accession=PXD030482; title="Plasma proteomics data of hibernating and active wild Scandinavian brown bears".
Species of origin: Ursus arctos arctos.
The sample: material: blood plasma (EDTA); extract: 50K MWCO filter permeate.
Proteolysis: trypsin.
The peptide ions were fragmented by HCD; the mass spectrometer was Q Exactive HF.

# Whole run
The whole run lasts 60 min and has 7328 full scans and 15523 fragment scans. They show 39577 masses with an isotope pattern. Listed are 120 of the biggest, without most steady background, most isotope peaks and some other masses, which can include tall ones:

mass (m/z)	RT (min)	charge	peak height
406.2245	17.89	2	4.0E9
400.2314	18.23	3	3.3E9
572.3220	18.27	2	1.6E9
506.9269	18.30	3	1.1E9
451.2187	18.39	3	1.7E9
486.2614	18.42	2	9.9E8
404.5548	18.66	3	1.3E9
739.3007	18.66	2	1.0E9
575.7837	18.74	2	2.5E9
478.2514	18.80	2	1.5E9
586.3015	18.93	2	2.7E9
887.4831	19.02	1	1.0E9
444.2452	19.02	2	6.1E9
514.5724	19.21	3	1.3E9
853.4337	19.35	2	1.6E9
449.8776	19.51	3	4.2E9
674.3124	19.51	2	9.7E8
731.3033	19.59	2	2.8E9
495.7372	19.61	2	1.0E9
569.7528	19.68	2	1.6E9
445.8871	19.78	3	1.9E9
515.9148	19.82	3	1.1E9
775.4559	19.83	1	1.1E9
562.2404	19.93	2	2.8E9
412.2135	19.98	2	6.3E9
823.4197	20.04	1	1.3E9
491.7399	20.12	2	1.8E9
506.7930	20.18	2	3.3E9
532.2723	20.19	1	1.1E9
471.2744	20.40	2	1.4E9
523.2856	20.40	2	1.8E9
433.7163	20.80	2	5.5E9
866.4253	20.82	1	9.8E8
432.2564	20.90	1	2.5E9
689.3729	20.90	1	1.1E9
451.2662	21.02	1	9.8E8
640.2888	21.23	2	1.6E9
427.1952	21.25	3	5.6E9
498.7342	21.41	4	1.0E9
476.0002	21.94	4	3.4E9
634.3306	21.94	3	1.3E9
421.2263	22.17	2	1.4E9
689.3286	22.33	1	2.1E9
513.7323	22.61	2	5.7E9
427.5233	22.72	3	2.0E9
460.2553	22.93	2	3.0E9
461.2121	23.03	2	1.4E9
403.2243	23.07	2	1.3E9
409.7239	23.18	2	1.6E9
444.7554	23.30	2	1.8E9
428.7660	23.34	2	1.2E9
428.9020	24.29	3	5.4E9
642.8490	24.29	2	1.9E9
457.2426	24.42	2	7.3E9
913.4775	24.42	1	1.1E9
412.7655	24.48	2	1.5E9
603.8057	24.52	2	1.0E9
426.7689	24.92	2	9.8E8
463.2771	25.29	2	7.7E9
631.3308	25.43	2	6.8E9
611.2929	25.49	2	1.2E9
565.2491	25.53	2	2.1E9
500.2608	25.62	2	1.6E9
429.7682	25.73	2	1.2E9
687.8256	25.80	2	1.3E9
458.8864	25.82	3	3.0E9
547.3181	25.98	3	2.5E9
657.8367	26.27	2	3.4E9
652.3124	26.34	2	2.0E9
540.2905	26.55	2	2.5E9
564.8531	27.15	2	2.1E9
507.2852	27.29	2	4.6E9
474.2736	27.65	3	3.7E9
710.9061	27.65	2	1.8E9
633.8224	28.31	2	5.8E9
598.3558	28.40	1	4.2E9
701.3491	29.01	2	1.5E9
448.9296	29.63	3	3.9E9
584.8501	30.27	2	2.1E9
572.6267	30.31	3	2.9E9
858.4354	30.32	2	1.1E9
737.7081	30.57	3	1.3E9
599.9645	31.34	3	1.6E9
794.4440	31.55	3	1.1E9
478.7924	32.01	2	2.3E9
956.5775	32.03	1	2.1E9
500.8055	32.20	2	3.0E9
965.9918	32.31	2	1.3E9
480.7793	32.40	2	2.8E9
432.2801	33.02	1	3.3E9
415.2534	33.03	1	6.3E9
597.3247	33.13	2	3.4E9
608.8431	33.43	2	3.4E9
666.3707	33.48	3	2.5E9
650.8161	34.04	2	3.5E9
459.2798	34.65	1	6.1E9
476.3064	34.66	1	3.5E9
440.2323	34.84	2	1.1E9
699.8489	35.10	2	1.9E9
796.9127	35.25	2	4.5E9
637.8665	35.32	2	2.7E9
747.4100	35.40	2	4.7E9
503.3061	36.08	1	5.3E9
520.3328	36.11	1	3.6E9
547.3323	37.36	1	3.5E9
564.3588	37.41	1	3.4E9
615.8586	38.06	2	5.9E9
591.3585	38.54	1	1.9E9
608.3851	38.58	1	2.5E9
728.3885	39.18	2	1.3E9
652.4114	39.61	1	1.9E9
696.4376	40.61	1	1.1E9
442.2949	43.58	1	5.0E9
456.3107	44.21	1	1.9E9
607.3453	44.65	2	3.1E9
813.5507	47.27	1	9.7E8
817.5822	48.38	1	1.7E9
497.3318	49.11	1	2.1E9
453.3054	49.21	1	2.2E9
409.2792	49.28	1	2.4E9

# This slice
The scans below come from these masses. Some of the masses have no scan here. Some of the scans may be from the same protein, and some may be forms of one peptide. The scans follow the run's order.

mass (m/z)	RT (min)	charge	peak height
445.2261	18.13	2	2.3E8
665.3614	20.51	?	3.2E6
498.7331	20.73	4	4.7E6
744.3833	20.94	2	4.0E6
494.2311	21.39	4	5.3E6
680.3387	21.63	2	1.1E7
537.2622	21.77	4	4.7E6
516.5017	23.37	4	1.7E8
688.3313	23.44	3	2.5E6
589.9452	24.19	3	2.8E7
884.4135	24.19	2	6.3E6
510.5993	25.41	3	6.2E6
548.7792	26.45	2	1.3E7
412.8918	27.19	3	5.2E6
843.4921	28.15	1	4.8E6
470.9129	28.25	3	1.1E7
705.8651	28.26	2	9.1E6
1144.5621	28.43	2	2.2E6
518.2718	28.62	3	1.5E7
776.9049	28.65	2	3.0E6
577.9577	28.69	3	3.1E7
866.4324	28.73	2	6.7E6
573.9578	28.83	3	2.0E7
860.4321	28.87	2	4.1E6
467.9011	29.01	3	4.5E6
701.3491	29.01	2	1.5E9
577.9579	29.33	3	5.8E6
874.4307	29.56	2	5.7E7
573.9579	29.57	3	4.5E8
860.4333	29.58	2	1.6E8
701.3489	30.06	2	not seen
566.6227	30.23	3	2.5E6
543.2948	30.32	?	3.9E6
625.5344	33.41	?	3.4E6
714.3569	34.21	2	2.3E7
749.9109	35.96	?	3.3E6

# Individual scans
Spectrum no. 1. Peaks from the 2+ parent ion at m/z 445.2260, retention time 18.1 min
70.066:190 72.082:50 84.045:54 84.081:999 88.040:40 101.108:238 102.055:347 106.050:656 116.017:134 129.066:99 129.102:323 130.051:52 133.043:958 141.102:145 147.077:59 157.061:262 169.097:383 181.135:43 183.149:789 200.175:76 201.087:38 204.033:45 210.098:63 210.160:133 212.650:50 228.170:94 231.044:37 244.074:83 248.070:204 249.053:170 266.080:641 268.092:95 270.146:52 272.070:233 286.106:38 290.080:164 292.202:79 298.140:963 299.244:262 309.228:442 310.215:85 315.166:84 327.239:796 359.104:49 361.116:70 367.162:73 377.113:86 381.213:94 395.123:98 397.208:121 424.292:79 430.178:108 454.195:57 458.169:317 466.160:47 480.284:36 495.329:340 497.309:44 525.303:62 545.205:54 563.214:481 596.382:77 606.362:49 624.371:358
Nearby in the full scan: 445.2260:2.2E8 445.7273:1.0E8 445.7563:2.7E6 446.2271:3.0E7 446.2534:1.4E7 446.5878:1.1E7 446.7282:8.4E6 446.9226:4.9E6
What it could be:
1) KVVPAEC(cam)S: 0.99
Annotated peaks:
| m/z | ion |
|---|---|
| 70.07 | Imm-P |
| 72.08 | Imm-V |
| 84.05 | Imm-E-H2O |
| 84.08 | Imm-K-NH3 |
| 88.04 | y1-H2O |
| 101.11 | a1 |
| 102.06 | Imm-E |
| 106.05 | y1 |
| 133.04 | Imm-C(cam) |
| 141.10 | int. PA-CO |
| 169.10 | int. PA |
| 200.18 | a2 |
| 201.09 | int. AE |
| 210.16 | b2-H2O |
| 212.65 | b4²⁺ |
| 228.17 | b2 |
| 248.07 | y2-H2O |
| 266.08 | y2 |
| 272.07 | int. EC(cam)-H2O |
| 290.08 | int. EC(cam) |
| 298.14 | int. PAE |
| 299.24 | a3 |
| 309.23 | b3-H2O |
| 310.22 | b3-NH3 |
| 327.24 | b3 |
| 361.12 | int. AEC(cam) |
| 377.11 | y3-H2O |
| 395.12 | y3 |
| 397.21 | int. VPAE |
| 424.29 | b4 |
| 458.17 | int. PAEC(cam) |
| 466.16 | y4 |
| 495.33 | b5 |
| 545.21 | y5-H2O |
| 563.21 | y5 |
| 606.36 | b6-H2O |
| 624.37 | b6 |

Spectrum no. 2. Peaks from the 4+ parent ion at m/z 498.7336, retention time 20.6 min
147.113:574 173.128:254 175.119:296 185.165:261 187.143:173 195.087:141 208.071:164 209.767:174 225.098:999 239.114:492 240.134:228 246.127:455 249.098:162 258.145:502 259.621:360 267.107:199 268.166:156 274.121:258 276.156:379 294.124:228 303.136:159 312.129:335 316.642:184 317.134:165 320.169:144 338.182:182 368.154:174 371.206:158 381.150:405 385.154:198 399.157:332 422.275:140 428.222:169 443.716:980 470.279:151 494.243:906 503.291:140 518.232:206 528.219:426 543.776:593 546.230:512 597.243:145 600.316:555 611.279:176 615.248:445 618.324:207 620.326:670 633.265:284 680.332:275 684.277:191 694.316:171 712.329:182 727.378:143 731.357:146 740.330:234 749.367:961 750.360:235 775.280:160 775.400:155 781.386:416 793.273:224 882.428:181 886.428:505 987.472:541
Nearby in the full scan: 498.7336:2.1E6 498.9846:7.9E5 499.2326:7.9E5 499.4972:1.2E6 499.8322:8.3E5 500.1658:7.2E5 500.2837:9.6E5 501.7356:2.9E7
What it could be:
1) SHSSFSC(cam)LVTHEGSTVEK: 0.99
Annotated peaks:
| m/z | ion |
|---|---|
| 147.11 | y1 |
| 225.10 | b2 |
| 239.11 | int. TH |
| 246.13 | int. C(cam)L-CO |
| 249.10 | int. HE-H2O |
| 258.15 | y2-H2O |
| 267.11 | int. HE |
| 274.12 | int. C(cam)L |
| 276.16 | y2 |
| 312.13 | b3 |
| 317.13 | b6²⁺ |
| 320.17 | int. VTH-H2O |
| 338.18 | int. VTH |
| 368.15 | int. THE |
| 381.15 | b4-H2O |
| 443.72 | y8²⁺ |
| 494.24 | y9²⁺ |
| 518.23 | a5 |
| 528.22 | b5-H2O |
| 543.78 | y10²⁺ |
| 546.23 | b5 |
| 600.32 | y11²⁺ |
| 615.25 | b6-H2O |
| 620.33 | y6 |
| 633.27 | b6 |
| 680.33 | y12²⁺ |
| 731.36 | y7-H2O |
| 749.37 | y7 |
| 775.28 | b7-H2O |
| 886.43 | y8 |
| 987.47 | y9 |

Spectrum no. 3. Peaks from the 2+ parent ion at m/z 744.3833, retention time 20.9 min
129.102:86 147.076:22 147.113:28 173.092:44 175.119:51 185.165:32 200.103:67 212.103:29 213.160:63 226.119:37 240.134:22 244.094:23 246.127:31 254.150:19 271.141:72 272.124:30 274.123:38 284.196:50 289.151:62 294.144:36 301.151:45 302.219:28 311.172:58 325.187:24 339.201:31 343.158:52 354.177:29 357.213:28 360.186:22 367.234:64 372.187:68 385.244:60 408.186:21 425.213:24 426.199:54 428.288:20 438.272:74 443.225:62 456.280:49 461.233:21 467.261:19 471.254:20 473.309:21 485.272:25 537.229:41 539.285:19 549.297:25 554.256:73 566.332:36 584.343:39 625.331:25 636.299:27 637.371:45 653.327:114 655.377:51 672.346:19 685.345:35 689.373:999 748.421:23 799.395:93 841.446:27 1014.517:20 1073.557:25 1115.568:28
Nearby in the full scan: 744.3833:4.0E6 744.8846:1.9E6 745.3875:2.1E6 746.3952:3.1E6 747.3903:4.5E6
What it could be:
1) C(cam)LVTHEGSTVEKK: 0.60
Annotated peaks:
| m/z | ion |
|---|---|
| 129.10 | y1-H2O |
| 147.11 | y1 |
| 246.13 | a2 |
| 274.12 | b2 |
| 748.42 | y7 |
| 1014.52 | y9 |
| 1115.57 | y10 |

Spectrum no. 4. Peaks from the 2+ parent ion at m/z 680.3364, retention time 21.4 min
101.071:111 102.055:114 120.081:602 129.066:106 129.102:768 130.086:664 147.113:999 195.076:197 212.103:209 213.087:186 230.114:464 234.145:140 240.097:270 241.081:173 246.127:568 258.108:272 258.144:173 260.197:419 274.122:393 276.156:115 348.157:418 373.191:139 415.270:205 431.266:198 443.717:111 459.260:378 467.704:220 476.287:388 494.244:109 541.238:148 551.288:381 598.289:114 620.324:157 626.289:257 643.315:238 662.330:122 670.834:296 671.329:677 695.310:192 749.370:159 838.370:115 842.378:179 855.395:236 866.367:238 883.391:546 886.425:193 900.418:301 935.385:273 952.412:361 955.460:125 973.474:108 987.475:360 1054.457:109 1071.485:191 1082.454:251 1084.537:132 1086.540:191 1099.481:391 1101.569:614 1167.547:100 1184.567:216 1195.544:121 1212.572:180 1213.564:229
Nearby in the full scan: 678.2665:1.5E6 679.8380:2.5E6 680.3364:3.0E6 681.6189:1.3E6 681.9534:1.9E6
Compared with scan 2, the neutral mass is about 632.25 Da lighter. The peaks in common include scan 2's y1, y2, y6, y7, y8, y8²⁺, y9 and y9²⁺.
What it could be:
1) C(cam)LVTHEGSTVEK: 0.90
Annotated peaks:
| m/z | ion |
|---|---|
| 102.06 | Imm-E |
| 129.10 | y1-H2O |
| 130.09 | y1-NH3 |
| 147.11 | y1 |
| 246.13 | a2 |
| 258.14 | y2-H2O |
| 274.12 | b2 |
| 276.16 | y2 |
| 373.19 | b3 |
| 443.72 | y8²⁺ |
| 494.24 | y9²⁺ |
| 620.32 | y6 |
| 671.33 | precursor-H2O²⁺ |
| 749.37 | y7 |
| 886.43 | y8 |
| 987.48 | y9 |
| 1086.54 | y10 |
| 1195.54 | b11-H2O |
| 1213.56 | b11 |

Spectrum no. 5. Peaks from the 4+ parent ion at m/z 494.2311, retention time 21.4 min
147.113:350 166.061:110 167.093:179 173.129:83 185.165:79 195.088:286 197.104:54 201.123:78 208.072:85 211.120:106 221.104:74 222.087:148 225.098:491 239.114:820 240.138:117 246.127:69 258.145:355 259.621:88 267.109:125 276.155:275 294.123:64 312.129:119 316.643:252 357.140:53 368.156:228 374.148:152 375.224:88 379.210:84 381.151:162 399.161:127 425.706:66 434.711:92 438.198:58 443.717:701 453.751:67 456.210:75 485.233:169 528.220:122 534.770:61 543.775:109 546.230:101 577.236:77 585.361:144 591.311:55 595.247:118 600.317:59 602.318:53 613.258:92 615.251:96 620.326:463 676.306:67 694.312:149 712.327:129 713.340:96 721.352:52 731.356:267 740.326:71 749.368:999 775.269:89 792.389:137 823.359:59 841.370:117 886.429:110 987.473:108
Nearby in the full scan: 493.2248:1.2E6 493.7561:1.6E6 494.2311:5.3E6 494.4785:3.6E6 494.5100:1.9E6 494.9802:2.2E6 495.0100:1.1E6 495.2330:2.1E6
What it could be:
1) SHSSFS(-h2o)C(cam)LVTHEGSTVEK: 0.45
2) SHSSFSC(cam)LVT(-h2o)HEGSTVEK: 0.40
These differ only in where the modification sits.
Annotated peaks (best match):
| m/z | ion |
|---|---|
| 147.11 | y1 |
| 173.13 | int. VT-CO |
| 197.10 | a2 |
| 201.12 | int. VT |
| 211.12 | int. TH-CO |
| 221.10 | int. TH-H2O |
| 225.10 | b2 |
| 239.11 | int. TH |
| 258.15 | y2-H2O |
| 267.11 | int. HE |
| 276.16 | y2 |
| 294.12 | b3-H2O |
| 312.13 | b3 |
| 368.16 | int. THE |
| 375.22 | y3 |
| 381.15 | b4-H2O |
| 399.16 | b4 |
| 434.71 | y8-H2O²⁺ |
| 443.72 | y8²⁺ |
| 485.23 | y9-H2O²⁺ |
| 528.22 | b5-H2O |
| 534.77 | y10-H2O²⁺ |
| 543.78 | y10²⁺ |
| 546.23 | b5 |
| 591.31 | y11-H2O²⁺ |
| 600.32 | y11²⁺ |
| 602.32 | y6-H2O |
| 615.25 | b6 |
| 620.33 | y6 |
| 731.36 | y7-H2O |
| 749.37 | y7 |
| 886.43 | y8 |
| 987.47 | y9 |

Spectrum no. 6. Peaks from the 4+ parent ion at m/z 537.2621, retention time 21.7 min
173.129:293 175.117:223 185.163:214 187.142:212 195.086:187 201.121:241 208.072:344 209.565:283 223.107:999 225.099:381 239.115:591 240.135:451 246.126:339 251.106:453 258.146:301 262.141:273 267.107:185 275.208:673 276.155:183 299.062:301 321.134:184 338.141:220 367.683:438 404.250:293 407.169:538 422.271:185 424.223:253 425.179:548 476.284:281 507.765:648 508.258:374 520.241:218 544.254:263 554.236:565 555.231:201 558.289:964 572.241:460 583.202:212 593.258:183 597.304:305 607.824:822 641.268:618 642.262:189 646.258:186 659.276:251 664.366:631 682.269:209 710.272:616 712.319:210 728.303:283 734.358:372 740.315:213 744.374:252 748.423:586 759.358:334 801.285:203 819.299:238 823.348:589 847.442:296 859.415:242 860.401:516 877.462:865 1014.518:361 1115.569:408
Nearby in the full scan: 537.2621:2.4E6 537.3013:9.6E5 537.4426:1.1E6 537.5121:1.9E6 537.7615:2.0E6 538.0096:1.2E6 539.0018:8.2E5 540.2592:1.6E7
What it could be:
1) (+26)-SHSSFSC(cam)LVTHEGSTVEKK: 0.40
Annotated peaks:
| m/z | ion |
|---|---|
| 173.13 | int. VT-CO |
| 201.12 | int. VT |
| 225.10 | int. HS |
| 239.12 | int. TH |
| 240.14 | int. EK-H2O |
| 258.15 | int. EK |
| 267.11 | int. HE |
| 275.21 | y2 |
| 321.13 | b6-H2O²⁺ |
| 338.14 | b3 |
| 404.25 | y3 |
| 407.17 | b4-H2O |
| 425.18 | b4 |
| 507.77 | y9²⁺ |
| 544.25 | a5 |
| 554.24 | b5-H2O |
| 558.29 | y10²⁺ |
| 572.24 | b5 |
| 607.82 | y11²⁺ |
| 641.27 | b6-H2O |
| 659.28 | b6 |
| 664.37 | y12²⁺ |
| 744.37 | y13²⁺ |
| 748.42 | y7 |
| 801.29 | b7-H2O |
| 819.30 | b7 |
| 877.46 | y8 |
| 1014.52 | y9 |
| 1115.57 | y10 |

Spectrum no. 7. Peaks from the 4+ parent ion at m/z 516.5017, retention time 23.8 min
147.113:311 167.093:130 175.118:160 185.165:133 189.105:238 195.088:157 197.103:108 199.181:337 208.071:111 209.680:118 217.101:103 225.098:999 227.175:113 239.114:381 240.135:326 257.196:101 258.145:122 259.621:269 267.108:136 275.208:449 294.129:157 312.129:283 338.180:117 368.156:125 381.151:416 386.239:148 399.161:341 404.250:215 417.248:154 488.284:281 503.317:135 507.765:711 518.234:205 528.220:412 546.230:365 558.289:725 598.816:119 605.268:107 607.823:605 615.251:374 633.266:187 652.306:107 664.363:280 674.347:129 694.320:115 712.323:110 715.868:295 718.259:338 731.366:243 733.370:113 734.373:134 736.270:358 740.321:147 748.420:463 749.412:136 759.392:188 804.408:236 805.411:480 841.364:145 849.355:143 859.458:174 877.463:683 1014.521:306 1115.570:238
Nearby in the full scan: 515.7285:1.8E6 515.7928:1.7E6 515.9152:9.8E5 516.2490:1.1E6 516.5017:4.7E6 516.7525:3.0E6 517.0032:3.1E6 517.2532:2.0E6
Relative to scan 2, this peptide measures about 71.07 Da heavier. Recurring here: that scan's b2, b3, b5, b6 and y1. Moved by the same mass, divided by the ion's charge: that scan's y12²⁺ to 715.87 (y13²⁺ here).
What it could be:
1) SHSSFSCLVTHEGSTVEKK: 0.99
Annotated peaks:
| m/z | ion |
|---|---|
| 147.11 | y1 |
| 189.11 | int. CL-CO |
| 197.10 | a2 |
| 217.10 | int. CL |
| 225.10 | b2 |
| 239.11 | int. TH |
| 240.14 | int. EK-H2O |
| 257.20 | y2-H2O |
| 258.15 | int. EK |
| 267.11 | int. HE |
| 275.21 | y2 |
| 312.13 | b3 |
| 338.18 | int. VTH |
| 368.16 | int. THE |
| 381.15 | b4-H2O |
| 386.24 | y3-H2O |
| 399.16 | b4 |
| 404.25 | y3 |
| 503.32 | y4 |
| 507.77 | y9²⁺ |
| 518.23 | a5 |
| 528.22 | b5-H2O |
| 546.23 | b5 |
| 558.29 | y10²⁺ |
| 598.82 | y11-H2O²⁺ |
| 605.27 | a6 |
| 607.82 | y11²⁺ |
| 615.25 | b6-H2O |
| 633.27 | b6 |
| 664.36 | y12²⁺ |
| 715.87 | y13²⁺ |
| 718.26 | b7-H2O |
| 736.27 | b7 |
| 748.42 | y7 |
| 759.39 | y14²⁺ |
| 849.36 | b8 |
| 859.46 | y8-H2O |
| 877.46 | y8 |
| 1014.52 | y9 |
| 1115.57 | y10 |

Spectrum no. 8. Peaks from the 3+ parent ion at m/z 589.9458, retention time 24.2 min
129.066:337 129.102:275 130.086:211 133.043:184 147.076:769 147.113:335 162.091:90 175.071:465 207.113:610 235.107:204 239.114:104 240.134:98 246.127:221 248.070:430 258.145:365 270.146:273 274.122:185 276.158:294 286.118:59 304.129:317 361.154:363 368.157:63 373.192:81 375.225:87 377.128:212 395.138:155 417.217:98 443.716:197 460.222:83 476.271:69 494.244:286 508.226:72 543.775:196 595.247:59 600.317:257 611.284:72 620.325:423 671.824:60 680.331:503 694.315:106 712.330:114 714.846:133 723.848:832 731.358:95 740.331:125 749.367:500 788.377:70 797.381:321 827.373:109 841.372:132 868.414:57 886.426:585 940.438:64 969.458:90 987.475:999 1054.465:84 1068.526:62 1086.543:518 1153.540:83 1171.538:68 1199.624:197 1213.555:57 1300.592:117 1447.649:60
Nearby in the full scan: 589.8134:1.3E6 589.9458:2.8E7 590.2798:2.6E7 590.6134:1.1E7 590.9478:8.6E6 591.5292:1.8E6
Compared with scan 2, this peptide measures about 224.09 Da lighter. The peaks in common include that scan's y7, y8, y8²⁺, y9, y9²⁺, y10²⁺, y11²⁺ and y12²⁺.
What it could be:
1) SSFSC(cam)LVTHEGSTVEK: 0.99
Annotated peaks:
| m/z | ion |
|---|---|
| 129.10 | y1-H2O |
| 130.09 | y1-NH3 |
| 133.04 | Imm-C(cam) |
| 147.08 | a2 |
| 147.11 | y1 |
| 175.07 | b2 |
| 207.11 | int. SF-CO |
| 235.11 | int. SF |
| 239.11 | int. TH |
| 246.13 | int. C(cam)L-CO |
| 248.07 | int. SC(cam) |
| 258.15 | y2-H2O |
| 274.12 | int. C(cam)L |
| 276.16 | y2 |
| 304.13 | b3-H2O |
| 361.15 | int. SC(cam)L |
| 368.16 | int. THE |
| 373.19 | int. C(cam)LV |
| 375.23 | y3 |
| 377.13 | int. FSC(cam)-H2O |
| 395.14 | int. FSC(cam) |
| 443.72 | y8²⁺ |
| 460.22 | int. SC(cam)LV |
| 476.27 | y4 |
| 494.24 | y9²⁺ |
| 508.23 | int. FSC(cam)L |
| 543.78 | y10²⁺ |
| 600.32 | y11²⁺ |
| 620.33 | y6 |
| 671.82 | y12-NH3²⁺ |
| 680.33 | y12²⁺ |
| 714.85 | y13-H2O²⁺ |
| 723.85 | y13²⁺ |
| 731.36 | y7-H2O |
| 749.37 | y7 |
| 788.38 | y14-H2O²⁺ |
| 797.38 | y14²⁺ |
| 868.41 | y8-H2O |
| 886.43 | y8 |
| 969.46 | y9-H2O |
| 987.48 | y9 |
| 1068.53 | y10-H2O |
| 1086.54 | y10 |
| 1199.62 | y11 |

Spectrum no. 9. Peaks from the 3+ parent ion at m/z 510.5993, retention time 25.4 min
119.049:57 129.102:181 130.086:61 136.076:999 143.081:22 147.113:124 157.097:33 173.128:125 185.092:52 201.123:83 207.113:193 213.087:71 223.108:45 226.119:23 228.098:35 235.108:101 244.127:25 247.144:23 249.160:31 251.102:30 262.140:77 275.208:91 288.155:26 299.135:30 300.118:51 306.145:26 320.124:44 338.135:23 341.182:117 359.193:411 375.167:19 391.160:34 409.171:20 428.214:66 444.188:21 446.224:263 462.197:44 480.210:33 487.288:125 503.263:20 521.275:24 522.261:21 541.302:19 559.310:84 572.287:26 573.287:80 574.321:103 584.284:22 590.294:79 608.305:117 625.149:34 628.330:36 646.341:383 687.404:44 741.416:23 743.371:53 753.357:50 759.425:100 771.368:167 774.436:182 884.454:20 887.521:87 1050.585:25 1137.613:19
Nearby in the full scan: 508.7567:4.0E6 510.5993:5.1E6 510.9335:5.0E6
What it could be:
1) KYAASSYLSLSPDK: 0.99
Annotated peaks:
| m/z | ion |
|---|---|
| 129.10 | y1-H2O |
| 130.09 | y1-NH3 |
| 136.08 | Imm-Y |
| 143.08 | int. AA |
| 147.11 | y1 |
| 157.10 | int. SP-CO |
| 173.13 | int. LS-CO |
| 185.09 | int. SP |
| 201.12 | int. LS |
| 207.11 | int. YA-CO |
| 213.09 | int. PD |
| 223.11 | int. SY-CO |
| 235.11 | int. YA |
| 244.13 | y2-H2O |
| 251.10 | int. SY |
| 262.14 | y2 |
| 288.16 | int. SLS |
| 300.12 | int. SPD |
| 306.15 | int. YAA |
| 320.12 | int. SSY-H2O |
| 338.14 | int. SSY |
| 341.18 | y3-H2O |
| 359.19 | y3 |
| 409.17 | int. ASSY |
| 428.21 | y4-H2O |
| 446.22 | y4 |
| 503.26 | b5-H2O |
| 521.28 | b5 |
| 541.30 | y5-H2O |
| 559.31 | y5 |
| 590.29 | b6-H2O |
| 608.31 | b6 |
| 628.33 | y6-H2O |
| 646.34 | y6 |
| 741.42 | y7-H2O |
| 743.37 | a7 |
| 753.36 | b7-H2O |
| 759.43 | y7 |
| 771.37 | b7 |
| 884.45 | b8 |

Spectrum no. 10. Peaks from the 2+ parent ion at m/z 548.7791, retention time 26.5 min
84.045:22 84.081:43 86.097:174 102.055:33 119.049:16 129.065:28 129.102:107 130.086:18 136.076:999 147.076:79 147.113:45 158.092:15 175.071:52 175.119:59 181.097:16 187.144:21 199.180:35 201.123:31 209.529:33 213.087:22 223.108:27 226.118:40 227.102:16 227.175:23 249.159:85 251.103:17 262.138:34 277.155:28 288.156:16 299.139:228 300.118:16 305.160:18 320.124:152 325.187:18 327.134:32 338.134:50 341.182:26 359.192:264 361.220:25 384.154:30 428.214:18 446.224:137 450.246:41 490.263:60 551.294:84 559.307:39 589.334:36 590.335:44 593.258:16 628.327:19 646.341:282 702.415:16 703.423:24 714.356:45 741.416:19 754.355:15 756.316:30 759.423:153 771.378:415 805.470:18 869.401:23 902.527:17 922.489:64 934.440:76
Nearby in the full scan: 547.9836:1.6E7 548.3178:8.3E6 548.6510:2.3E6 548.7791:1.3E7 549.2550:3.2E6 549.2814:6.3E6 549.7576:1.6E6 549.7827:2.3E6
Relative to scan 9, this peptide measures about 433.23 Da lighter. The peaks in common include that scan's y1, y2, y3, y4, y5, y6 and y7. Shifted by that mass: that scan's b6 to 175.07 (b2 here), b7 to 338.13 (b3 here).
What it could be:
1) SSYLSLSPDK: 0.99
Annotated peaks:
| m/z | ion |
|---|---|
| 84.08 | Imm-K-NH3 |
| 86.10 | Imm-L/I |
| 129.10 | y1-H2O |
| 130.09 | y1-NH3 |
| 136.08 | Imm-Y |
| 147.08 | a2 |
| 147.11 | y1 |
| 175.07 | b2 |
| 201.12 | int. LS |
| 213.09 | int. PD |
| 223.11 | int. SY-CO |
| 249.16 | int. YL-CO |
| 251.10 | int. SY |
| 262.14 | y2 |
| 277.16 | int. YL |
| 288.16 | int. SLS |
| 300.12 | int. SPD |
| 320.12 | b3-H2O |
| 338.13 | b3 |
| 341.18 | y3-H2O |
| 359.19 | y3 |
| 428.21 | y4-H2O |
| 446.22 | y4 |
| 559.31 | y5 |
| 628.33 | y6-H2O |
| 646.34 | y6 |
| 741.42 | y7-H2O |
| 759.42 | y7 |
| 922.49 | y8 |

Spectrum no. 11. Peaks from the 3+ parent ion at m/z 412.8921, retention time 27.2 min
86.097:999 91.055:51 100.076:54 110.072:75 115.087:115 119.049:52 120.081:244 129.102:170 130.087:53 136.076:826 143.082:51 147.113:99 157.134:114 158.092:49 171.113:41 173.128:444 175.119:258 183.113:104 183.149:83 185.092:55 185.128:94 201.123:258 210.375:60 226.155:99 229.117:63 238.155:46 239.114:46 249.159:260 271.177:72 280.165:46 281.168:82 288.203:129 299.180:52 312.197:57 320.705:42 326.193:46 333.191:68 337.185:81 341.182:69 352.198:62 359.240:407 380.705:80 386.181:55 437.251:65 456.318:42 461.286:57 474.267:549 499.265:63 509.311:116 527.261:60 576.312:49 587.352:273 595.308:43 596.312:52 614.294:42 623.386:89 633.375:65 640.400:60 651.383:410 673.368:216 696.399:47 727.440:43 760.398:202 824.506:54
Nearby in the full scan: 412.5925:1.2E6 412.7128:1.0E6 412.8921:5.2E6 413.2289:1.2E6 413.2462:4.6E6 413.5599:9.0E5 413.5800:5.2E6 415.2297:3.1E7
What it could be:
1) YLSLSPDKWK: 0.98
Annotated peaks:
| m/z | ion |
|---|---|
| 86.10 | Imm-L/I |
| 129.10 | y1-H2O |
| 130.09 | y1-NH3 |
| 136.08 | Imm-Y |
| 147.11 | y1 |
| 249.16 | a2 |
| 333.19 | y2 |
| 337.19 | y5²⁺ |
| 341.18 | int. PDK |
| 380.71 | y6²⁺ |
| 437.25 | y7²⁺ |
| 461.29 | y3 |
| 527.26 | int. PDKW |
| 576.31 | y4 |
| 673.37 | y5 |
| 760.40 | y6 |

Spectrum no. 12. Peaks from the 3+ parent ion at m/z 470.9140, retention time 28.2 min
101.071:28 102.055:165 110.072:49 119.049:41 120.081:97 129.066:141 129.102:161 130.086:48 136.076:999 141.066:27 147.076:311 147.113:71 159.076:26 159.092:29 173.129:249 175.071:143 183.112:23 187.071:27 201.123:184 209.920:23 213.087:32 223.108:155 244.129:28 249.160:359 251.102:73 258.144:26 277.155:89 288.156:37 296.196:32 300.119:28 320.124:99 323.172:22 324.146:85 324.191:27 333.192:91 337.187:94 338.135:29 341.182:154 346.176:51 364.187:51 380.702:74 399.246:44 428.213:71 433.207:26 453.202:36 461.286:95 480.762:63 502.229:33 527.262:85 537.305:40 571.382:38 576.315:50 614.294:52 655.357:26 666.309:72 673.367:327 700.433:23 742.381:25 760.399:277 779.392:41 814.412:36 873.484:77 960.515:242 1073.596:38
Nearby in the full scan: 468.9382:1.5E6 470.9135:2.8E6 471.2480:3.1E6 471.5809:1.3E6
Against scan 11, the neutral mass is about 174.07 Da heavier. The peaks in common include that scan's y1, y2, y3, y4, y5, y5²⁺, y6 and y6²⁺.
What it could be:
1) SSYLSLSPDKWK: 0.99
Annotated peaks:
| m/z | ion |
|---|---|
| 129.10 | y1-H2O |
| 130.09 | y1-NH3 |
| 136.08 | Imm-Y |
| 147.08 | a2 |
| 147.11 | y1 |
| 159.09 | Imm-W |
| 173.13 | int. LS-CO |
| 175.07 | b2 |
| 183.11 | int. LS-H2O |
| 201.12 | int. LS |
| 213.09 | int. PD |
| 223.11 | int. SY-CO |
| 244.13 | int. DK |
| 249.16 | int. YL-CO |
| 251.10 | int. SY |
| 277.16 | int. YL |
| 288.16 | int. SLS |
| 300.12 | int. SPD |
| 320.12 | b3-H2O |
| 333.19 | y2 |
| 337.19 | y5²⁺ |
| 338.14 | b3 |
| 341.18 | int. PDK |
| 346.18 | int. SYL-H2O |
| 364.19 | int. SYL |
| 380.70 | y6²⁺ |
| 428.21 | int. SPDK |
| 433.21 | b4-H2O |
| 461.29 | y3 |
| 480.76 | y8²⁺ |
| 527.26 | int. PDKW |
| 537.31 | y9²⁺ |
| 576.32 | y4 |
| 655.36 | y5-H2O |
| 673.37 | y5 |
| 760.40 | y6 |
| 873.48 | y7 |
| 960.52 | y8 |
| 1073.60 | y9 |

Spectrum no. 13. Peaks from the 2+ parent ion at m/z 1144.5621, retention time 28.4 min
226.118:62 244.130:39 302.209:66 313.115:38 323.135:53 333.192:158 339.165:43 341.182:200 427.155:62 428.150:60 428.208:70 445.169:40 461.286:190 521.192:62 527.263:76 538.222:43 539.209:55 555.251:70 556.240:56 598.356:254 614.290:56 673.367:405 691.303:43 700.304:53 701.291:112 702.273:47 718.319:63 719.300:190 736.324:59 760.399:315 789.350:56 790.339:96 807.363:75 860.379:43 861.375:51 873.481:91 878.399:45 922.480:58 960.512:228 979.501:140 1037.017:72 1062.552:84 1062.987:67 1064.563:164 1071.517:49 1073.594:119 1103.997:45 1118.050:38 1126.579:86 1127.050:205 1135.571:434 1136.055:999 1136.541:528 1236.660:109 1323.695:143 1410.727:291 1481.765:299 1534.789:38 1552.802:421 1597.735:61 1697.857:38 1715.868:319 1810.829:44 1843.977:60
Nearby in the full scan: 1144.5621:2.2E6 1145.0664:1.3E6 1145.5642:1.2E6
Relative to scan 12, the neutral mass is about 877.39 Da heavier. Shared peaks include that scan's y2, y3, y5, y6, y7, y8 and y9.
What it could be:
1) QSN(deam)NKYAASSYLSLSPDKWK: 0.95
2) QSNN(deam)KYAASSYLSLSPDKWK: 0.05
These differ only in where the modification sits.
Annotated peaks (best match):
| m/z | ion |
|---|---|
| 244.13 | int. DK |
| 313.12 | b3-H2O |
| 333.19 | y2 |
| 341.18 | int. PDK |
| 427.16 | b4-H2O |
| 445.17 | b4 |
| 461.29 | y3 |
| 527.26 | int. PDKW |
| 555.25 | b5-H2O |
| 556.24 | b5-NH3 |
| 673.37 | y5 |
| 718.32 | b6-H2O |
| 719.30 | b6-NH3 |
| 736.32 | b6 |
| 760.40 | y6 |
| 789.35 | b7-H2O |
| 790.34 | b7-NH3 |
| 807.36 | b7 |
| 861.38 | b8-NH3 |
| 873.48 | y7 |
| 878.40 | b8 |
| 922.48 | y16²⁺ |
| 960.51 | y8 |
| 979.50 | y17²⁺ |
| 1037.02 | y18²⁺ |
| 1062.99 | b19-NH3²⁺ |
| 1071.52 | b19²⁺ |
| 1073.59 | y9 |
| 1135.57 | precursor-H2O²⁺ |
| 1136.06 | precursor-NH3²⁺ |
| 1236.66 | y10 |
| 1323.70 | y11 |
| 1410.73 | y12 |
| 1481.77 | y13 |
| 1534.79 | y14-H2O |
| 1552.80 | y14 |
| 1597.74 | b15-H2O |
| 1697.86 | y15-H2O |
| 1715.87 | y15 |
| 1810.83 | b17-NH3 |
| 1843.98 | y16 |

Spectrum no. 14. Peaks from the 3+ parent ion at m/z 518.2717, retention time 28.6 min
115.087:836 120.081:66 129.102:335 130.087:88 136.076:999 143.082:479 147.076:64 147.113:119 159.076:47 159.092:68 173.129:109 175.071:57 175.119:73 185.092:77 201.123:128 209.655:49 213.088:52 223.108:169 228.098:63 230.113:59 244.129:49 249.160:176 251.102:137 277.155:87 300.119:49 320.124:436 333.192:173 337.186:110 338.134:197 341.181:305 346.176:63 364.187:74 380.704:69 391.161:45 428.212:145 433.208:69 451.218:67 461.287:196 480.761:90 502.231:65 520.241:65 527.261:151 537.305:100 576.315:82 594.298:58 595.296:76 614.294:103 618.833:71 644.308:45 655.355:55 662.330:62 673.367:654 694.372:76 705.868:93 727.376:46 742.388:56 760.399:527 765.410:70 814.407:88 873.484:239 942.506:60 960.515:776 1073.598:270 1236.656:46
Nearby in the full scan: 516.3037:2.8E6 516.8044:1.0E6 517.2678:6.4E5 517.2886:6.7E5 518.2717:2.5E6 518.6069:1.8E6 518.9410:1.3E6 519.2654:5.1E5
Relative to scan 12, the neutral mass is about 142.07 Da heavier. The peaks in common include that scan's y5²⁺, y6, y6²⁺, y7, y8, y8²⁺, y9 and y9²⁺.
What it could be:
1) AASSYLSLSPDKWK: 0.99
Annotated peaks:
| m/z | ion |
|---|---|
| 115.09 | a2 |
| 129.10 | y1-H2O |
| 130.09 | y1-NH3 |
| 136.08 | Imm-Y |
| 143.08 | b2 |
| 147.08 | int. SS-CO |
| 147.11 | y1 |
| 159.08 | int. AS |
| 159.09 | Imm-W |
| 173.13 | int. LS-CO |
| 175.07 | int. SS |
| 185.09 | int. SP |
| 201.12 | int. LS |
| 213.09 | int. PD |
| 223.11 | int. SY-CO |
| 230.11 | b3 |
| 244.13 | int. DK |
| 249.16 | int. YL-CO |
| 251.10 | int. SY |
| 277.16 | int. YL |
| 300.12 | int. SPD |
| 320.12 | int. SSY-H2O |
| 333.19 | y2 |
| 337.19 | y5²⁺ |
| 338.13 | int. SSY |
| 341.18 | int. PDK |
| 346.18 | int. SYL-H2O |
| 364.19 | int. SYL |
| 380.70 | y6²⁺ |
| 428.21 | int. SPDK |
| 451.22 | int. SSYL |
| 461.29 | y3 |
| 480.76 | y8²⁺ |
| 527.26 | int. PDKW |
| 537.31 | y9²⁺ |
| 576.32 | y4 |
| 618.83 | y10²⁺ |
| 655.36 | y5-H2O |
| 673.37 | y5 |
| 705.87 | y12²⁺ |
| 742.39 | y6-H2O |
| 760.40 | y6 |
| 873.48 | y7 |
| 942.51 | y8-H2O |
| 960.52 | y8 |
| 1073.60 | y9 |
| 1236.66 | y10 |

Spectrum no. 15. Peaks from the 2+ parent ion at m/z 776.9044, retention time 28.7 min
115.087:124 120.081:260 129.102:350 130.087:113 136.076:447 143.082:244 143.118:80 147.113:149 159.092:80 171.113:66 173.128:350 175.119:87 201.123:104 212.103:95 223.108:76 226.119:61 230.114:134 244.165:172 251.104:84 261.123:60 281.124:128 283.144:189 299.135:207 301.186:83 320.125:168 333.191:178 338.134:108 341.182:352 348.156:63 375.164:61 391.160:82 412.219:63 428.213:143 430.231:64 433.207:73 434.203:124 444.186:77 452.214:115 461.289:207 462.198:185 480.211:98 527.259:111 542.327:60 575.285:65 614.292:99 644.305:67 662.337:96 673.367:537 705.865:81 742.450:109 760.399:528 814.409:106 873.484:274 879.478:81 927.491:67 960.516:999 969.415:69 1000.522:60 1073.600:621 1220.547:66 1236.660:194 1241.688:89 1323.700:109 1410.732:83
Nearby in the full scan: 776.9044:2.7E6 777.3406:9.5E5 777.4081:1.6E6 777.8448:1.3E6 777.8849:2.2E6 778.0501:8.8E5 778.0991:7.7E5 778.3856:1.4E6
The same neutral mass as scan 14, at another charge and at about the same time. Recurring here: scan 14's y3, y5, y6, y7, y8, y9, y10 and y12²⁺.
What it could be:
1) AASSYLSLSPDKWK: 0.99
Annotated peaks:
| m/z | ion |
|---|---|
| 115.09 | a2 |
| 129.10 | y1-H2O |
| 130.09 | y1-NH3 |
| 136.08 | Imm-Y |
| 143.08 | b2 |
| 147.11 | y1 |
| 159.09 | Imm-W |
| 173.13 | int. LS-CO |
| 201.12 | int. LS |
| 212.10 | b3-H2O |
| 223.11 | int. SY-CO |
| 230.11 | b3 |
| 251.10 | int. SY |
| 299.14 | b4-H2O |
| 320.13 | int. SSY-H2O |
| 333.19 | y2 |
| 338.13 | int. SSY |
| 341.18 | int. PDK |
| 428.21 | int. SPDK |
| 452.21 | a5 |
| 461.29 | y3 |
| 462.20 | b5-H2O |
| 480.21 | b5 |
| 527.26 | int. PDKW |
| 575.29 | b6-H2O |
| 673.37 | y5 |
| 705.87 | y12²⁺ |
| 760.40 | y6 |
| 873.48 | y7 |
| 960.52 | y8 |
| 1073.60 | y9 |
| 1236.66 | y10 |
| 1323.70 | y11 |
| 1410.73 | y12 |

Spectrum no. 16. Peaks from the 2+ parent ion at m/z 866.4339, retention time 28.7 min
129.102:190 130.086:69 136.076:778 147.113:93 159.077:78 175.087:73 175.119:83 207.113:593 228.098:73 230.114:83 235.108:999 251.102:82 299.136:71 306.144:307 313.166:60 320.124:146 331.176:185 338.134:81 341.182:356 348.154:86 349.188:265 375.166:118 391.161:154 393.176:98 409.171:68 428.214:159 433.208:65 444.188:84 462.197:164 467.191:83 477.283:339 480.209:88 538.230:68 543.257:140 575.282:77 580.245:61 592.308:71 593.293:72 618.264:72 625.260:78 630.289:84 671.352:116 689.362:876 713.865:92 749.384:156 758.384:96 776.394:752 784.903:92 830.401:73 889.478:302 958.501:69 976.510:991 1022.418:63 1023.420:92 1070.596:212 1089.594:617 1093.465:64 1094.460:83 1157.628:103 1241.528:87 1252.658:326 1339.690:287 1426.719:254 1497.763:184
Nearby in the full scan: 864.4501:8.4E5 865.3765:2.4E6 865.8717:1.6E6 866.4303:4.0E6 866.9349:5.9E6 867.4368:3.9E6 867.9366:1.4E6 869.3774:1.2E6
What it could be:
1) YAASSYLSLSPDKW(ox)K: 0.90
Annotated peaks:
| m/z | ion |
|---|---|
| 129.10 | y1-H2O |
| 130.09 | y1-NH3 |
| 136.08 | Imm-Y |
| 147.11 | y1 |
| 159.08 | int. AS |
| 207.11 | a2 |
| 230.11 | int. AAS |
| 235.11 | b2 |
| 251.10 | int. SY |
| 306.14 | b3 |
| 320.12 | int. SSY-H2O |
| 331.18 | y2-H2O |
| 338.13 | int. SSY |
| 341.18 | int. PDK |
| 349.19 | y2 |
| 375.17 | b4-H2O |
| 393.18 | b4 |
| 409.17 | int. ASSY |
| 428.21 | int. SPDK |
| 462.20 | b5-H2O |
| 477.28 | y3 |
| 480.21 | b5 |
| 543.26 | int. PDKW(ox) |
| 575.28 | y4-NH3 |
| 592.31 | y4 |
| 625.26 | b6-H2O |
| 671.35 | y5-H2O |
| 689.36 | y5 |
| 713.87 | y12²⁺ |
| 749.38 | y13²⁺ |
| 758.38 | y6-H2O |
| 776.39 | y6 |
| 784.90 | y14²⁺ |
| 889.48 | y7 |
| 958.50 | y8-H2O |
| 976.51 | y8 |
| 1089.59 | y9 |
| 1252.66 | y10 |
| 1339.69 | y11 |
| 1426.72 | y12 |
| 1497.76 | y13 |

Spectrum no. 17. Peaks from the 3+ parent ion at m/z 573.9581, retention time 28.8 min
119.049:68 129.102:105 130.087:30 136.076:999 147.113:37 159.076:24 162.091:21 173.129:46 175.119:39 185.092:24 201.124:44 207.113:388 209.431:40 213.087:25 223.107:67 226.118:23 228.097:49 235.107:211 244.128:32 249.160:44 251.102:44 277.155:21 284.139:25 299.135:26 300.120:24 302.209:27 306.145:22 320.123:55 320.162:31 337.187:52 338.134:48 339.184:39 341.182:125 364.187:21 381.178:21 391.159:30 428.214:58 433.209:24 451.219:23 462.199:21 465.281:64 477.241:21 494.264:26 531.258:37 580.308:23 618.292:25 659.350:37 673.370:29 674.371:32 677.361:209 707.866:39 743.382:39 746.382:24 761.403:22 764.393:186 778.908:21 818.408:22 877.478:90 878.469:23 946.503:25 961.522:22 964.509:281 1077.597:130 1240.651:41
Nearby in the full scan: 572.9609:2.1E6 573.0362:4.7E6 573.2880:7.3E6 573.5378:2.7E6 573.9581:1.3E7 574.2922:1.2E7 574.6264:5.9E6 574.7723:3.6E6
Relative to scan 16, the neutral mass is about 12.00 Da lighter. The peaks in common include that scan's b2, b3 and y1. Shifted by that mass: scan 16's y2 to 337.19, y3 to 465.28, y4 to 580.31, y5 to 677.36, y6 to 764.39.
What it could be:
1) YAASSYLSLSPDKW(kyn)K: 0.90
Annotated peaks:
| m/z | ion |
|---|---|
| 129.10 | y1-H2O |
| 130.09 | y1-NH3 |
| 136.08 | Imm-Y |
| 147.11 | y1 |
| 159.08 | int. AS |
| 173.13 | int. LS-CO |
| 185.09 | int. SP |
| 201.12 | int. LS |
| 207.11 | a2 |
| 213.09 | int. PD |
| 223.11 | int. SY-CO |
| 235.11 | b2 |
| 244.13 | int. DK |
| 249.16 | int. YL-CO |
| 251.10 | int. SY |
| 277.16 | int. YL |
| 300.12 | int. SPD |
| 306.15 | b3 |
| 320.12 | int. SSY-H2O |
| 320.16 | y2-NH3 |
| 337.19 | y2 |
| 338.13 | int. SSY |
| 339.18 | y5²⁺ |
| 341.18 | int. PDK |
| 364.19 | int. SYL |
| 428.21 | int. SPDK |
| 451.22 | int. SSYL |
| 462.20 | b5-H2O |
| 465.28 | y3 |
| 531.26 | int. PDKW(kyn) |
| 580.31 | y4 |
| 659.35 | y5-H2O |
| 677.36 | y5 |
| 707.87 | y12²⁺ |
| 743.38 | y13²⁺ |
| 746.38 | y6-H2O |
| 764.39 | y6 |
| 778.91 | y14²⁺ |
| 877.48 | y7 |
| 946.50 | y8-H2O |
| 964.51 | y8 |
| 1077.60 | y9 |
| 1240.65 | y10 |

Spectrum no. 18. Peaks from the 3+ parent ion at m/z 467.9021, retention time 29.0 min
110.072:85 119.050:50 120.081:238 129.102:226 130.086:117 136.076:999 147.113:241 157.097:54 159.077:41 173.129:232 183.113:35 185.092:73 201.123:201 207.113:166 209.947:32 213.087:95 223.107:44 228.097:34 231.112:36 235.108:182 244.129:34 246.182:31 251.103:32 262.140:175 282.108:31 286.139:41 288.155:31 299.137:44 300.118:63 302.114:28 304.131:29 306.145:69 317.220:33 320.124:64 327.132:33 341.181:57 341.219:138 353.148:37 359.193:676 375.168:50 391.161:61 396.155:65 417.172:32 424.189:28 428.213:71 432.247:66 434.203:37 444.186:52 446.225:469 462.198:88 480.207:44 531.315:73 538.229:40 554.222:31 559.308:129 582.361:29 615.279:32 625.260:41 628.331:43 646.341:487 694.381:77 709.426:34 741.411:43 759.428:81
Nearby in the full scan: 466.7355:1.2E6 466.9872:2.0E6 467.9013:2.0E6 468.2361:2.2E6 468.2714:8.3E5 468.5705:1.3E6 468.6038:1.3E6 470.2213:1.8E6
Against scan 9, this peptide measures about 128.09 Da lighter. Shared peaks include scan 9's y1, y2, y3, y4, y5, y6 and y7. Shifted by that mass: scan 9's b6 to 480.21 (b5 here).
What it could be:
1) YAASSYLSLSPDK: 0.99
Annotated peaks:
| m/z | ion |
|---|---|
| 129.10 | y1-H2O |
| 130.09 | y1-NH3 |
| 136.08 | Imm-Y |
| 147.11 | y1 |
| 157.10 | int. SP-CO |
| 159.08 | int. AS |
| 173.13 | int. LS-CO |
| 183.11 | int. LS-H2O |
| 185.09 | int. SP |
| 201.12 | int. LS |
| 207.11 | a2 |
| 213.09 | int. PD |
| 223.11 | int. SY-CO |
| 235.11 | b2 |
| 244.13 | y2-H2O |
| 251.10 | int. SY |
| 262.14 | y2 |
| 282.11 | int. SPD-H2O |
| 288.16 | int. SLS |
| 300.12 | int. SPD |
| 306.15 | b3 |
| 341.18 | y3-H2O |
| 359.19 | y3 |
| 375.17 | b4-H2O |
| 428.21 | y4-H2O |
| 446.23 | y4 |
| 462.20 | b5-H2O |
| 480.21 | b5 |
| 559.31 | y5 |
| 625.26 | b6-H2O |
| 628.33 | y6-H2O |
| 646.34 | y6 |
| 741.41 | y7-H2O |
| 759.43 | y7 |

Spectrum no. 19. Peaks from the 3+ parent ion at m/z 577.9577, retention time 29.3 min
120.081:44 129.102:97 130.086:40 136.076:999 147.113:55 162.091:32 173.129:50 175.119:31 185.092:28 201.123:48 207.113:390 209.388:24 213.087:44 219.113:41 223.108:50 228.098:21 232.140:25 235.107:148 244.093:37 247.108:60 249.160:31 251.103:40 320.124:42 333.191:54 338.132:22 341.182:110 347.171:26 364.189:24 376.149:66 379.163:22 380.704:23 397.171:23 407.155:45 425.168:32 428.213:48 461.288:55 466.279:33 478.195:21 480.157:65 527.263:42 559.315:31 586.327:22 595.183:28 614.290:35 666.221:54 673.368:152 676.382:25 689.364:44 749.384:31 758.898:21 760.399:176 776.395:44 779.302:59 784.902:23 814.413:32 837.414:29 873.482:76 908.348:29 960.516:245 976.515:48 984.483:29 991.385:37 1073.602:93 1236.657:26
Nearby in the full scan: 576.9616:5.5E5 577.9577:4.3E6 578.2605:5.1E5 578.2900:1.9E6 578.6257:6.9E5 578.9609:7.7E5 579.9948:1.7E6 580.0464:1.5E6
What it could be: none found

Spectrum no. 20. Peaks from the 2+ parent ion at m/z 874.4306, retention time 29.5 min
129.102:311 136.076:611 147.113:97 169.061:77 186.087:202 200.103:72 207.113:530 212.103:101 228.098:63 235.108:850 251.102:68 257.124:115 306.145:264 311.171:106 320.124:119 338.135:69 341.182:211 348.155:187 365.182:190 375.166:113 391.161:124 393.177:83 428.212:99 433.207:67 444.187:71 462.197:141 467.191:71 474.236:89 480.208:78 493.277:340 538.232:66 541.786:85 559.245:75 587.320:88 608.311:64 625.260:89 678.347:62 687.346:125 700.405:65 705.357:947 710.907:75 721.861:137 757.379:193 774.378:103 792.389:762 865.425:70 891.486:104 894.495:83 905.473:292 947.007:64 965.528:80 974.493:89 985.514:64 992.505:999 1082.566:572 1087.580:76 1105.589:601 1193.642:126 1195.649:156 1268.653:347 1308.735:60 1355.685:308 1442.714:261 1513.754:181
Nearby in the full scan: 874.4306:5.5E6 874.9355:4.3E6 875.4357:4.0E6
Against scan 16, this peptide measures about 15.99 Da heavier. The peaks in common include that scan's b2, b3, b4, b5 and y1. Shifted by that mass: that scan's y2 to 365.18, y3 to 493.28, y5 to 705.36, y6 to 792.39, y7 to 905.47.
What it could be:
1) YAASSYLSLSPDKW(diox)K: 0.90
Annotated peaks:
| m/z | ion |
|---|---|
| 129.10 | y1-H2O |
| 136.08 | Imm-Y |
| 147.11 | y1 |
| 207.11 | a2 |
| 235.11 | b2 |
| 251.10 | int. SY |
| 306.15 | b3 |
| 320.12 | int. SSY-H2O |
| 338.14 | int. SSY |
| 341.18 | int. PDK |
| 348.16 | y2-NH3 |
| 365.18 | y2 |
| 375.17 | b4-H2O |
| 393.18 | b4 |
| 428.21 | int. SPDK |
| 462.20 | b5-H2O |
| 480.21 | b5 |
| 493.28 | y3 |
| 625.26 | b6-H2O |
| 678.35 | y11²⁺ |
| 687.35 | y5-H2O |
| 705.36 | y5 |
| 721.86 | y12²⁺ |
| 757.38 | y13²⁺ |
| 774.38 | y6-H2O |
| 792.39 | y6 |
| 865.43 | precursor-H2O²⁺ |
| 905.47 | y7 |
| 974.49 | y8-H2O |
| 992.51 | y8 |
| 1087.58 | y9-H2O |
| 1105.59 | y9 |
| 1268.65 | y10 |
| 1355.69 | y11 |
| 1442.71 | y12 |
| 1513.75 | y13 |

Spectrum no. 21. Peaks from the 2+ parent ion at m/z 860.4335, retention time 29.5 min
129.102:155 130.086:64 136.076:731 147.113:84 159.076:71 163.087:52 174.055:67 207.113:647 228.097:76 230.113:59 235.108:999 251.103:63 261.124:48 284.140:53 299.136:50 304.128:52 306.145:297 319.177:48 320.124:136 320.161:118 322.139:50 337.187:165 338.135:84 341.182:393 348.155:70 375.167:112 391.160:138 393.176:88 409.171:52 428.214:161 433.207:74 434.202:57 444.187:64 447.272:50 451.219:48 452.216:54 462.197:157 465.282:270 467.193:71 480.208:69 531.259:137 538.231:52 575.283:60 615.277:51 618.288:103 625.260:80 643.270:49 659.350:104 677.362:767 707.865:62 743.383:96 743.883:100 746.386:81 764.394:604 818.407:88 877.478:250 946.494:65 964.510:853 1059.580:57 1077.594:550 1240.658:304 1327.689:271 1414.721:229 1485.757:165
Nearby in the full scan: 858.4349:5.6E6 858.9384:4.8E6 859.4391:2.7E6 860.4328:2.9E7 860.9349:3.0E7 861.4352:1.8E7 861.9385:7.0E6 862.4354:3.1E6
Same neutral mass as scan 17, in a different charge state. Shared peaks include that scan's y5, y6, y7, y8, y9, y10, y12²⁺ and y13²⁺.
What it could be:
1) YAASSYLSLSPDKW(kyn)K: 0.90
Annotated peaks:
| m/z | ion |
|---|---|
| 129.10 | y1-H2O |
| 130.09 | y1-NH3 |
| 136.08 | Imm-Y |
| 147.11 | y1 |
| 159.08 | int. AS |
| 207.11 | a2 |
| 230.11 | int. AAS |
| 235.11 | b2 |
| 251.10 | int. SY |
| 306.15 | b3 |
| 319.18 | y2-H2O |
| 320.12 | int. SSY-H2O |
| 320.16 | y2-NH3 |
| 337.19 | y2 |
| 338.14 | int. SSY |
| 341.18 | int. PDK |
| 375.17 | b4-H2O |
| 393.18 | b4 |
| 409.17 | int. ASSY |
| 428.21 | int. SPDK |
| 434.20 | int. DKW(kyn) |
| 447.27 | y3-H2O |
| 451.22 | int. SSYL |
| 452.22 | a5 |
| 462.20 | b5-H2O |
| 465.28 | y3 |
| 480.21 | b5 |
| 531.26 | int. PDKW(kyn) |
| 615.28 | a6 |
| 625.26 | b6-H2O |
| 643.27 | b6 |
| 659.35 | y5-H2O |
| 677.36 | y5 |
| 707.87 | y12²⁺ |
| 743.38 | y13²⁺ |
| 743.88 | y13²⁺ 13C |
| 746.39 | y6-H2O |
| 764.39 | y6 |
| 877.48 | y7 |
| 946.49 | y8-H2O |
| 964.51 | y8 |
| 1059.58 | y9-H2O |
| 1077.59 | y9 |
| 1240.66 | y10 |
| 1327.69 | y11 |
| 1414.72 | y12 |
| 1485.76 | y13 |

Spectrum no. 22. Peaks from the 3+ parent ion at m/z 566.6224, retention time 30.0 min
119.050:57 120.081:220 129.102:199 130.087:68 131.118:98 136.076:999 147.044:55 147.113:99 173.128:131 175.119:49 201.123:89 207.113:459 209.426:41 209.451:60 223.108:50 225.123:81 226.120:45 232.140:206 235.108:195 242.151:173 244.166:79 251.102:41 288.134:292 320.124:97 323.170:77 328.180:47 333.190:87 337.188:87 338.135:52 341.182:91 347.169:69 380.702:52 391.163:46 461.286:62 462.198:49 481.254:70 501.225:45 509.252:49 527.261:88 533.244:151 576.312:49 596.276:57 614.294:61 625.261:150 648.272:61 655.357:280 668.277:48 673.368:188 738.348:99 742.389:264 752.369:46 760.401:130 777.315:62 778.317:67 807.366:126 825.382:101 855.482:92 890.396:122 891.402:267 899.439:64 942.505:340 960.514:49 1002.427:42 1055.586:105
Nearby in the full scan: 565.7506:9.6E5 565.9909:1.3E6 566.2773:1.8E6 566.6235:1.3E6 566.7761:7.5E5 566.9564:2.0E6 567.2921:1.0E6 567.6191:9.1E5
Relative to scan 21, the neutral mass is about 22.01 Da lighter. The peaks in common include that scan's b2 and y1. Shifted by that mass: scan 21's y8 to 942.51, y9 to 1055.59.
What it could be:
1) YAASSYLS(-h2o)LSPDKWK: 0.65
2) YAASSYLSLS(-h2o)PDKWK: 0.10
These differ only in where the modification sits.
Annotated peaks (best match):
| m/z | ion |
|---|---|
| 129.10 | y1-H2O |
| 130.09 | y1-NH3 |
| 136.08 | Imm-Y |
| 147.11 | y1 |
| 173.13 | int. LS-CO |
| 201.12 | int. LS |
| 207.11 | a2 |
| 223.11 | int. SY-CO |
| 235.11 | b2 |
| 251.10 | int. SY |
| 288.13 | b3-H2O |
| 320.12 | int. SSY-H2O |
| 328.18 | y5-H2O²⁺ |
| 333.19 | y2 |
| 337.19 | y5²⁺ |
| 338.14 | int. SSY |
| 341.18 | int. PDK |
| 380.70 | y6²⁺ |
| 461.29 | y3 |
| 462.20 | b5-H2O |
| 527.26 | int. PDKW |
| 576.31 | y4 |
| 625.26 | b6-H2O |
| 655.36 | y5-H2O |
| 673.37 | y5 |
| 738.35 | b7-H2O |
| 742.39 | y6-H2O |
| 760.40 | y6 |
| 807.37 | b8-H2O |
| 825.38 | b8 |
| 855.48 | y7-H2O |
| 942.51 | y8 |
| 1055.59 | y9 |

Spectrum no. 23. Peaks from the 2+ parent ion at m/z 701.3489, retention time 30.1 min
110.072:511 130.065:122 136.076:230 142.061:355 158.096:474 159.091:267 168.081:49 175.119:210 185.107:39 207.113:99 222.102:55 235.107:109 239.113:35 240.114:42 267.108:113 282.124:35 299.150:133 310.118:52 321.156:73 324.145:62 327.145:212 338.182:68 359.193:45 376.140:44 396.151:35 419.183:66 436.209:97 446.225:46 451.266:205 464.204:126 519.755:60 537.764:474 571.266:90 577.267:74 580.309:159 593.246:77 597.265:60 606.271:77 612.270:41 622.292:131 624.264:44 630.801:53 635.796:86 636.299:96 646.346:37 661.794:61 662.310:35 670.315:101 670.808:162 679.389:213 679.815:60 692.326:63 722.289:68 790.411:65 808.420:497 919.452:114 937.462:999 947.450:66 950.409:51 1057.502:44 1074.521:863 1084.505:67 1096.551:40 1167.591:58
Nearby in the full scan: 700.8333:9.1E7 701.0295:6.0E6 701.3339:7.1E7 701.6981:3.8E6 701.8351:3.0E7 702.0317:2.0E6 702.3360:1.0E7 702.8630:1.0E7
The same neutral mass as scan 18, at another charge. Shared peaks include that scan's b2, y3, y4 and y6.
What it could be:
1) YAASSYLSLSPDK: 0.90
Annotated peaks:
| m/z | ion |
|---|---|
| 136.08 | Imm-Y |
| 207.11 | a2 |
| 235.11 | b2 |
| 359.19 | y3 |
| 446.23 | y4 |
| 646.35 | y6 |
| 1096.55 | y10 |
| 1167.59 | y11 |

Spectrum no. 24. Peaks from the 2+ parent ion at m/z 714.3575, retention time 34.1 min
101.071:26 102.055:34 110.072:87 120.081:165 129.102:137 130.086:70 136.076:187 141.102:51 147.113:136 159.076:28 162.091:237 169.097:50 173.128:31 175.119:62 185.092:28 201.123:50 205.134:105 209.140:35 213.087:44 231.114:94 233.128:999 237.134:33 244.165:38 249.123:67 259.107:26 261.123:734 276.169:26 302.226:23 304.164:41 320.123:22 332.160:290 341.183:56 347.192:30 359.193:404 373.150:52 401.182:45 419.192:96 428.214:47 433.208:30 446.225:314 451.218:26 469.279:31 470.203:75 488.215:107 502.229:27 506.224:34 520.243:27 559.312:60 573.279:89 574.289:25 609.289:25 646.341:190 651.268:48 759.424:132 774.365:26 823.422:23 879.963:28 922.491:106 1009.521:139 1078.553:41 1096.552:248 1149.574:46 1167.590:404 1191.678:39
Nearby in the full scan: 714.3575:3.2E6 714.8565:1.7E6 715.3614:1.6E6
Relative to scan 18, the neutral mass is about 26.02 Da heavier. Recurring here: scan 18's y1, y3, y4, y5, y6 and y7. Moved by the same mass: scan 18's b2 to 261.12, b3 to 332.16, b5 to 506.22.
What it could be:
1) (+26)-YAASSYLSLSPDK: 0.80
Annotated peaks:
| m/z | ion |
|---|---|
| 129.10 | y1-H2O |
| 130.09 | y1-NH3 |
| 136.08 | Imm-Y |
| 147.11 | y1 |
| 159.08 | int. AS |
| 162.09 | a1 |
| 173.13 | int. LS-CO |
| 185.09 | int. SP |
| 201.12 | int. LS |
| 213.09 | int. PD |
| 233.13 | a2 |
| 261.12 | b2 |
| 304.16 | a3 |
| 332.16 | b3 |
| 341.18 | y3-H2O |
| 359.19 | y3 |
| 401.18 | b4-H2O |
| 419.19 | b4 |
| 428.21 | y4-H2O |
| 446.23 | y4 |
| 451.22 | int. SSYL |
| 488.22 | b5-H2O |
| 506.22 | b5 |
| 559.31 | y5 |
| 646.34 | y6 |
| 759.42 | y7 |
| 922.49 | y8 |
| 1009.52 | y9 |
| 1096.55 | y10 |
| 1149.57 | y11-H2O |
| 1167.59 | y11 |

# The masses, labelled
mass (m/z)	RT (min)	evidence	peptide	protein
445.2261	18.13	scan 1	KVVPAEC(cam)S	Ig-like domain-containing protein (A0A452QAK1)
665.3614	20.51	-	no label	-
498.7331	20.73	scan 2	SHSSFSC(cam)LVTHEGSTVEK	Ig-like domain-containing protein (A0A452QAK1)
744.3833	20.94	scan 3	C(cam)LVTHEGSTVEKK (uncertain)	Ig-like domain-containing protein (A0A452QAK1), if the peptide is right
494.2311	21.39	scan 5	SHSSFS(-h2o)C(cam)LVTHEGSTVEK (site uncertain)	Ig-like domain-containing protein (A0A452QAK1)
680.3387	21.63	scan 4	C(cam)LVTHEGSTVEK	Ig-like domain-containing protein (A0A452QAK1)
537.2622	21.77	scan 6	(+26)-SHSSFSC(cam)LVTHEGSTVEKK (only a guess)	Ig-like domain-containing protein (A0A452QAK1), if the peptide is right
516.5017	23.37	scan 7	SHSSFSCLVTHEGSTVEKK	Ig-like domain-containing protein (A0A452QAK1)
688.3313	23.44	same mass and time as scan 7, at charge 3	SHSSFSCLVTHEGSTVEKK	Ig-like domain-containing protein (A0A452QAK1)
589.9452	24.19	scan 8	SSFSC(cam)LVTHEGSTVEK	Ig-like domain-containing protein (A0A452QAK1)
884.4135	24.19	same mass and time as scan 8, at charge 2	SSFSC(cam)LVTHEGSTVEK	Ig-like domain-containing protein (A0A452QAK1)
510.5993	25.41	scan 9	KYAASSYLSLSPDK	Ig-like domain-containing protein (A0A452QAK1)
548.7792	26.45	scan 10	SSYLSLSPDK	Ig-like domain-containing protein (A0A452QAK1)
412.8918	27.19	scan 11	YLSLSPDKWK	Ig-like domain-containing protein (A0A452QAK1)
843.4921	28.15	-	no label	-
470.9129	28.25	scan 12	SSYLSLSPDKWK	Ig-like domain-containing protein (A0A452QAK1)
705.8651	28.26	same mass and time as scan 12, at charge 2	SSYLSLSPDKWK	Ig-like domain-containing protein (A0A452QAK1)
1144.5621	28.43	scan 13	QSN(deam)NKYAASSYLSLSPDKWK (site uncertain)	Ig-like domain-containing protein (A0A452QAK1)
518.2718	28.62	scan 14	AASSYLSLSPDKWK	Ig-like domain-containing protein (A0A452QAK1)
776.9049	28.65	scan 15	AASSYLSLSPDKWK	Ig-like domain-containing protein (A0A452QAK1)
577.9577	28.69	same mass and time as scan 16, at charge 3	YAASSYLSLSPDKW(ox)K	Ig-like domain-containing protein (A0A452QAK1)
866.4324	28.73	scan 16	YAASSYLSLSPDKW(ox)K	Ig-like domain-containing protein (A0A452QAK1)
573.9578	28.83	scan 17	YAASSYLSLSPDKW(kyn)K	Ig-like domain-containing protein (A0A452QAK1)
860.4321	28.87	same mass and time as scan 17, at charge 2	YAASSYLSLSPDKW(kyn)K	Ig-like domain-containing protein (A0A452QAK1)
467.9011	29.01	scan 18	YAASSYLSLSPDK	Ig-like domain-containing protein (A0A452QAK1)
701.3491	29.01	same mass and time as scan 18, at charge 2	YAASSYLSLSPDK	Ig-like domain-containing protein (A0A452QAK1)
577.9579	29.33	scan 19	no label	-
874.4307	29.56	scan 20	YAASSYLSLSPDKW(diox)K	Ig-like domain-containing protein (A0A452QAK1)
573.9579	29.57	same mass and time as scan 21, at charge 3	YAASSYLSLSPDKW(kyn)K	Ig-like domain-containing protein (A0A452QAK1)
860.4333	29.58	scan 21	YAASSYLSLSPDKW(kyn)K	Ig-like domain-containing protein (A0A452QAK1)
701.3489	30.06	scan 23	YAASSYLSLSPDK	Ig-like domain-containing protein (A0A452QAK1)
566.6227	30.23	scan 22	YAASSYLS(-h2o)LSPDKWK (uncertain)	Ig-like domain-containing protein (A0A452QAK1), if the peptide is right
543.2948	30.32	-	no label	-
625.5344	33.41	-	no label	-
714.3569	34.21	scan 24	(+26)-YAASSYLSLSPDK (uncertain)	Ig-like domain-containing protein (A0A452QAK1), if the peptide is right
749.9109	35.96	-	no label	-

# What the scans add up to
- Scans 1, 2, 4, 5, 7, 8, 9, 10, 11, 12, 13, 14, 15, 16, 17, 18, 20, 21 and 23: 13 peptides of Ig-like domain-containing protein (A0A452QAK1, Ursus americanus). These scans cover residues 133-178 of its 178 residues. Scans 3, 6, 22 and 24 may belong here too.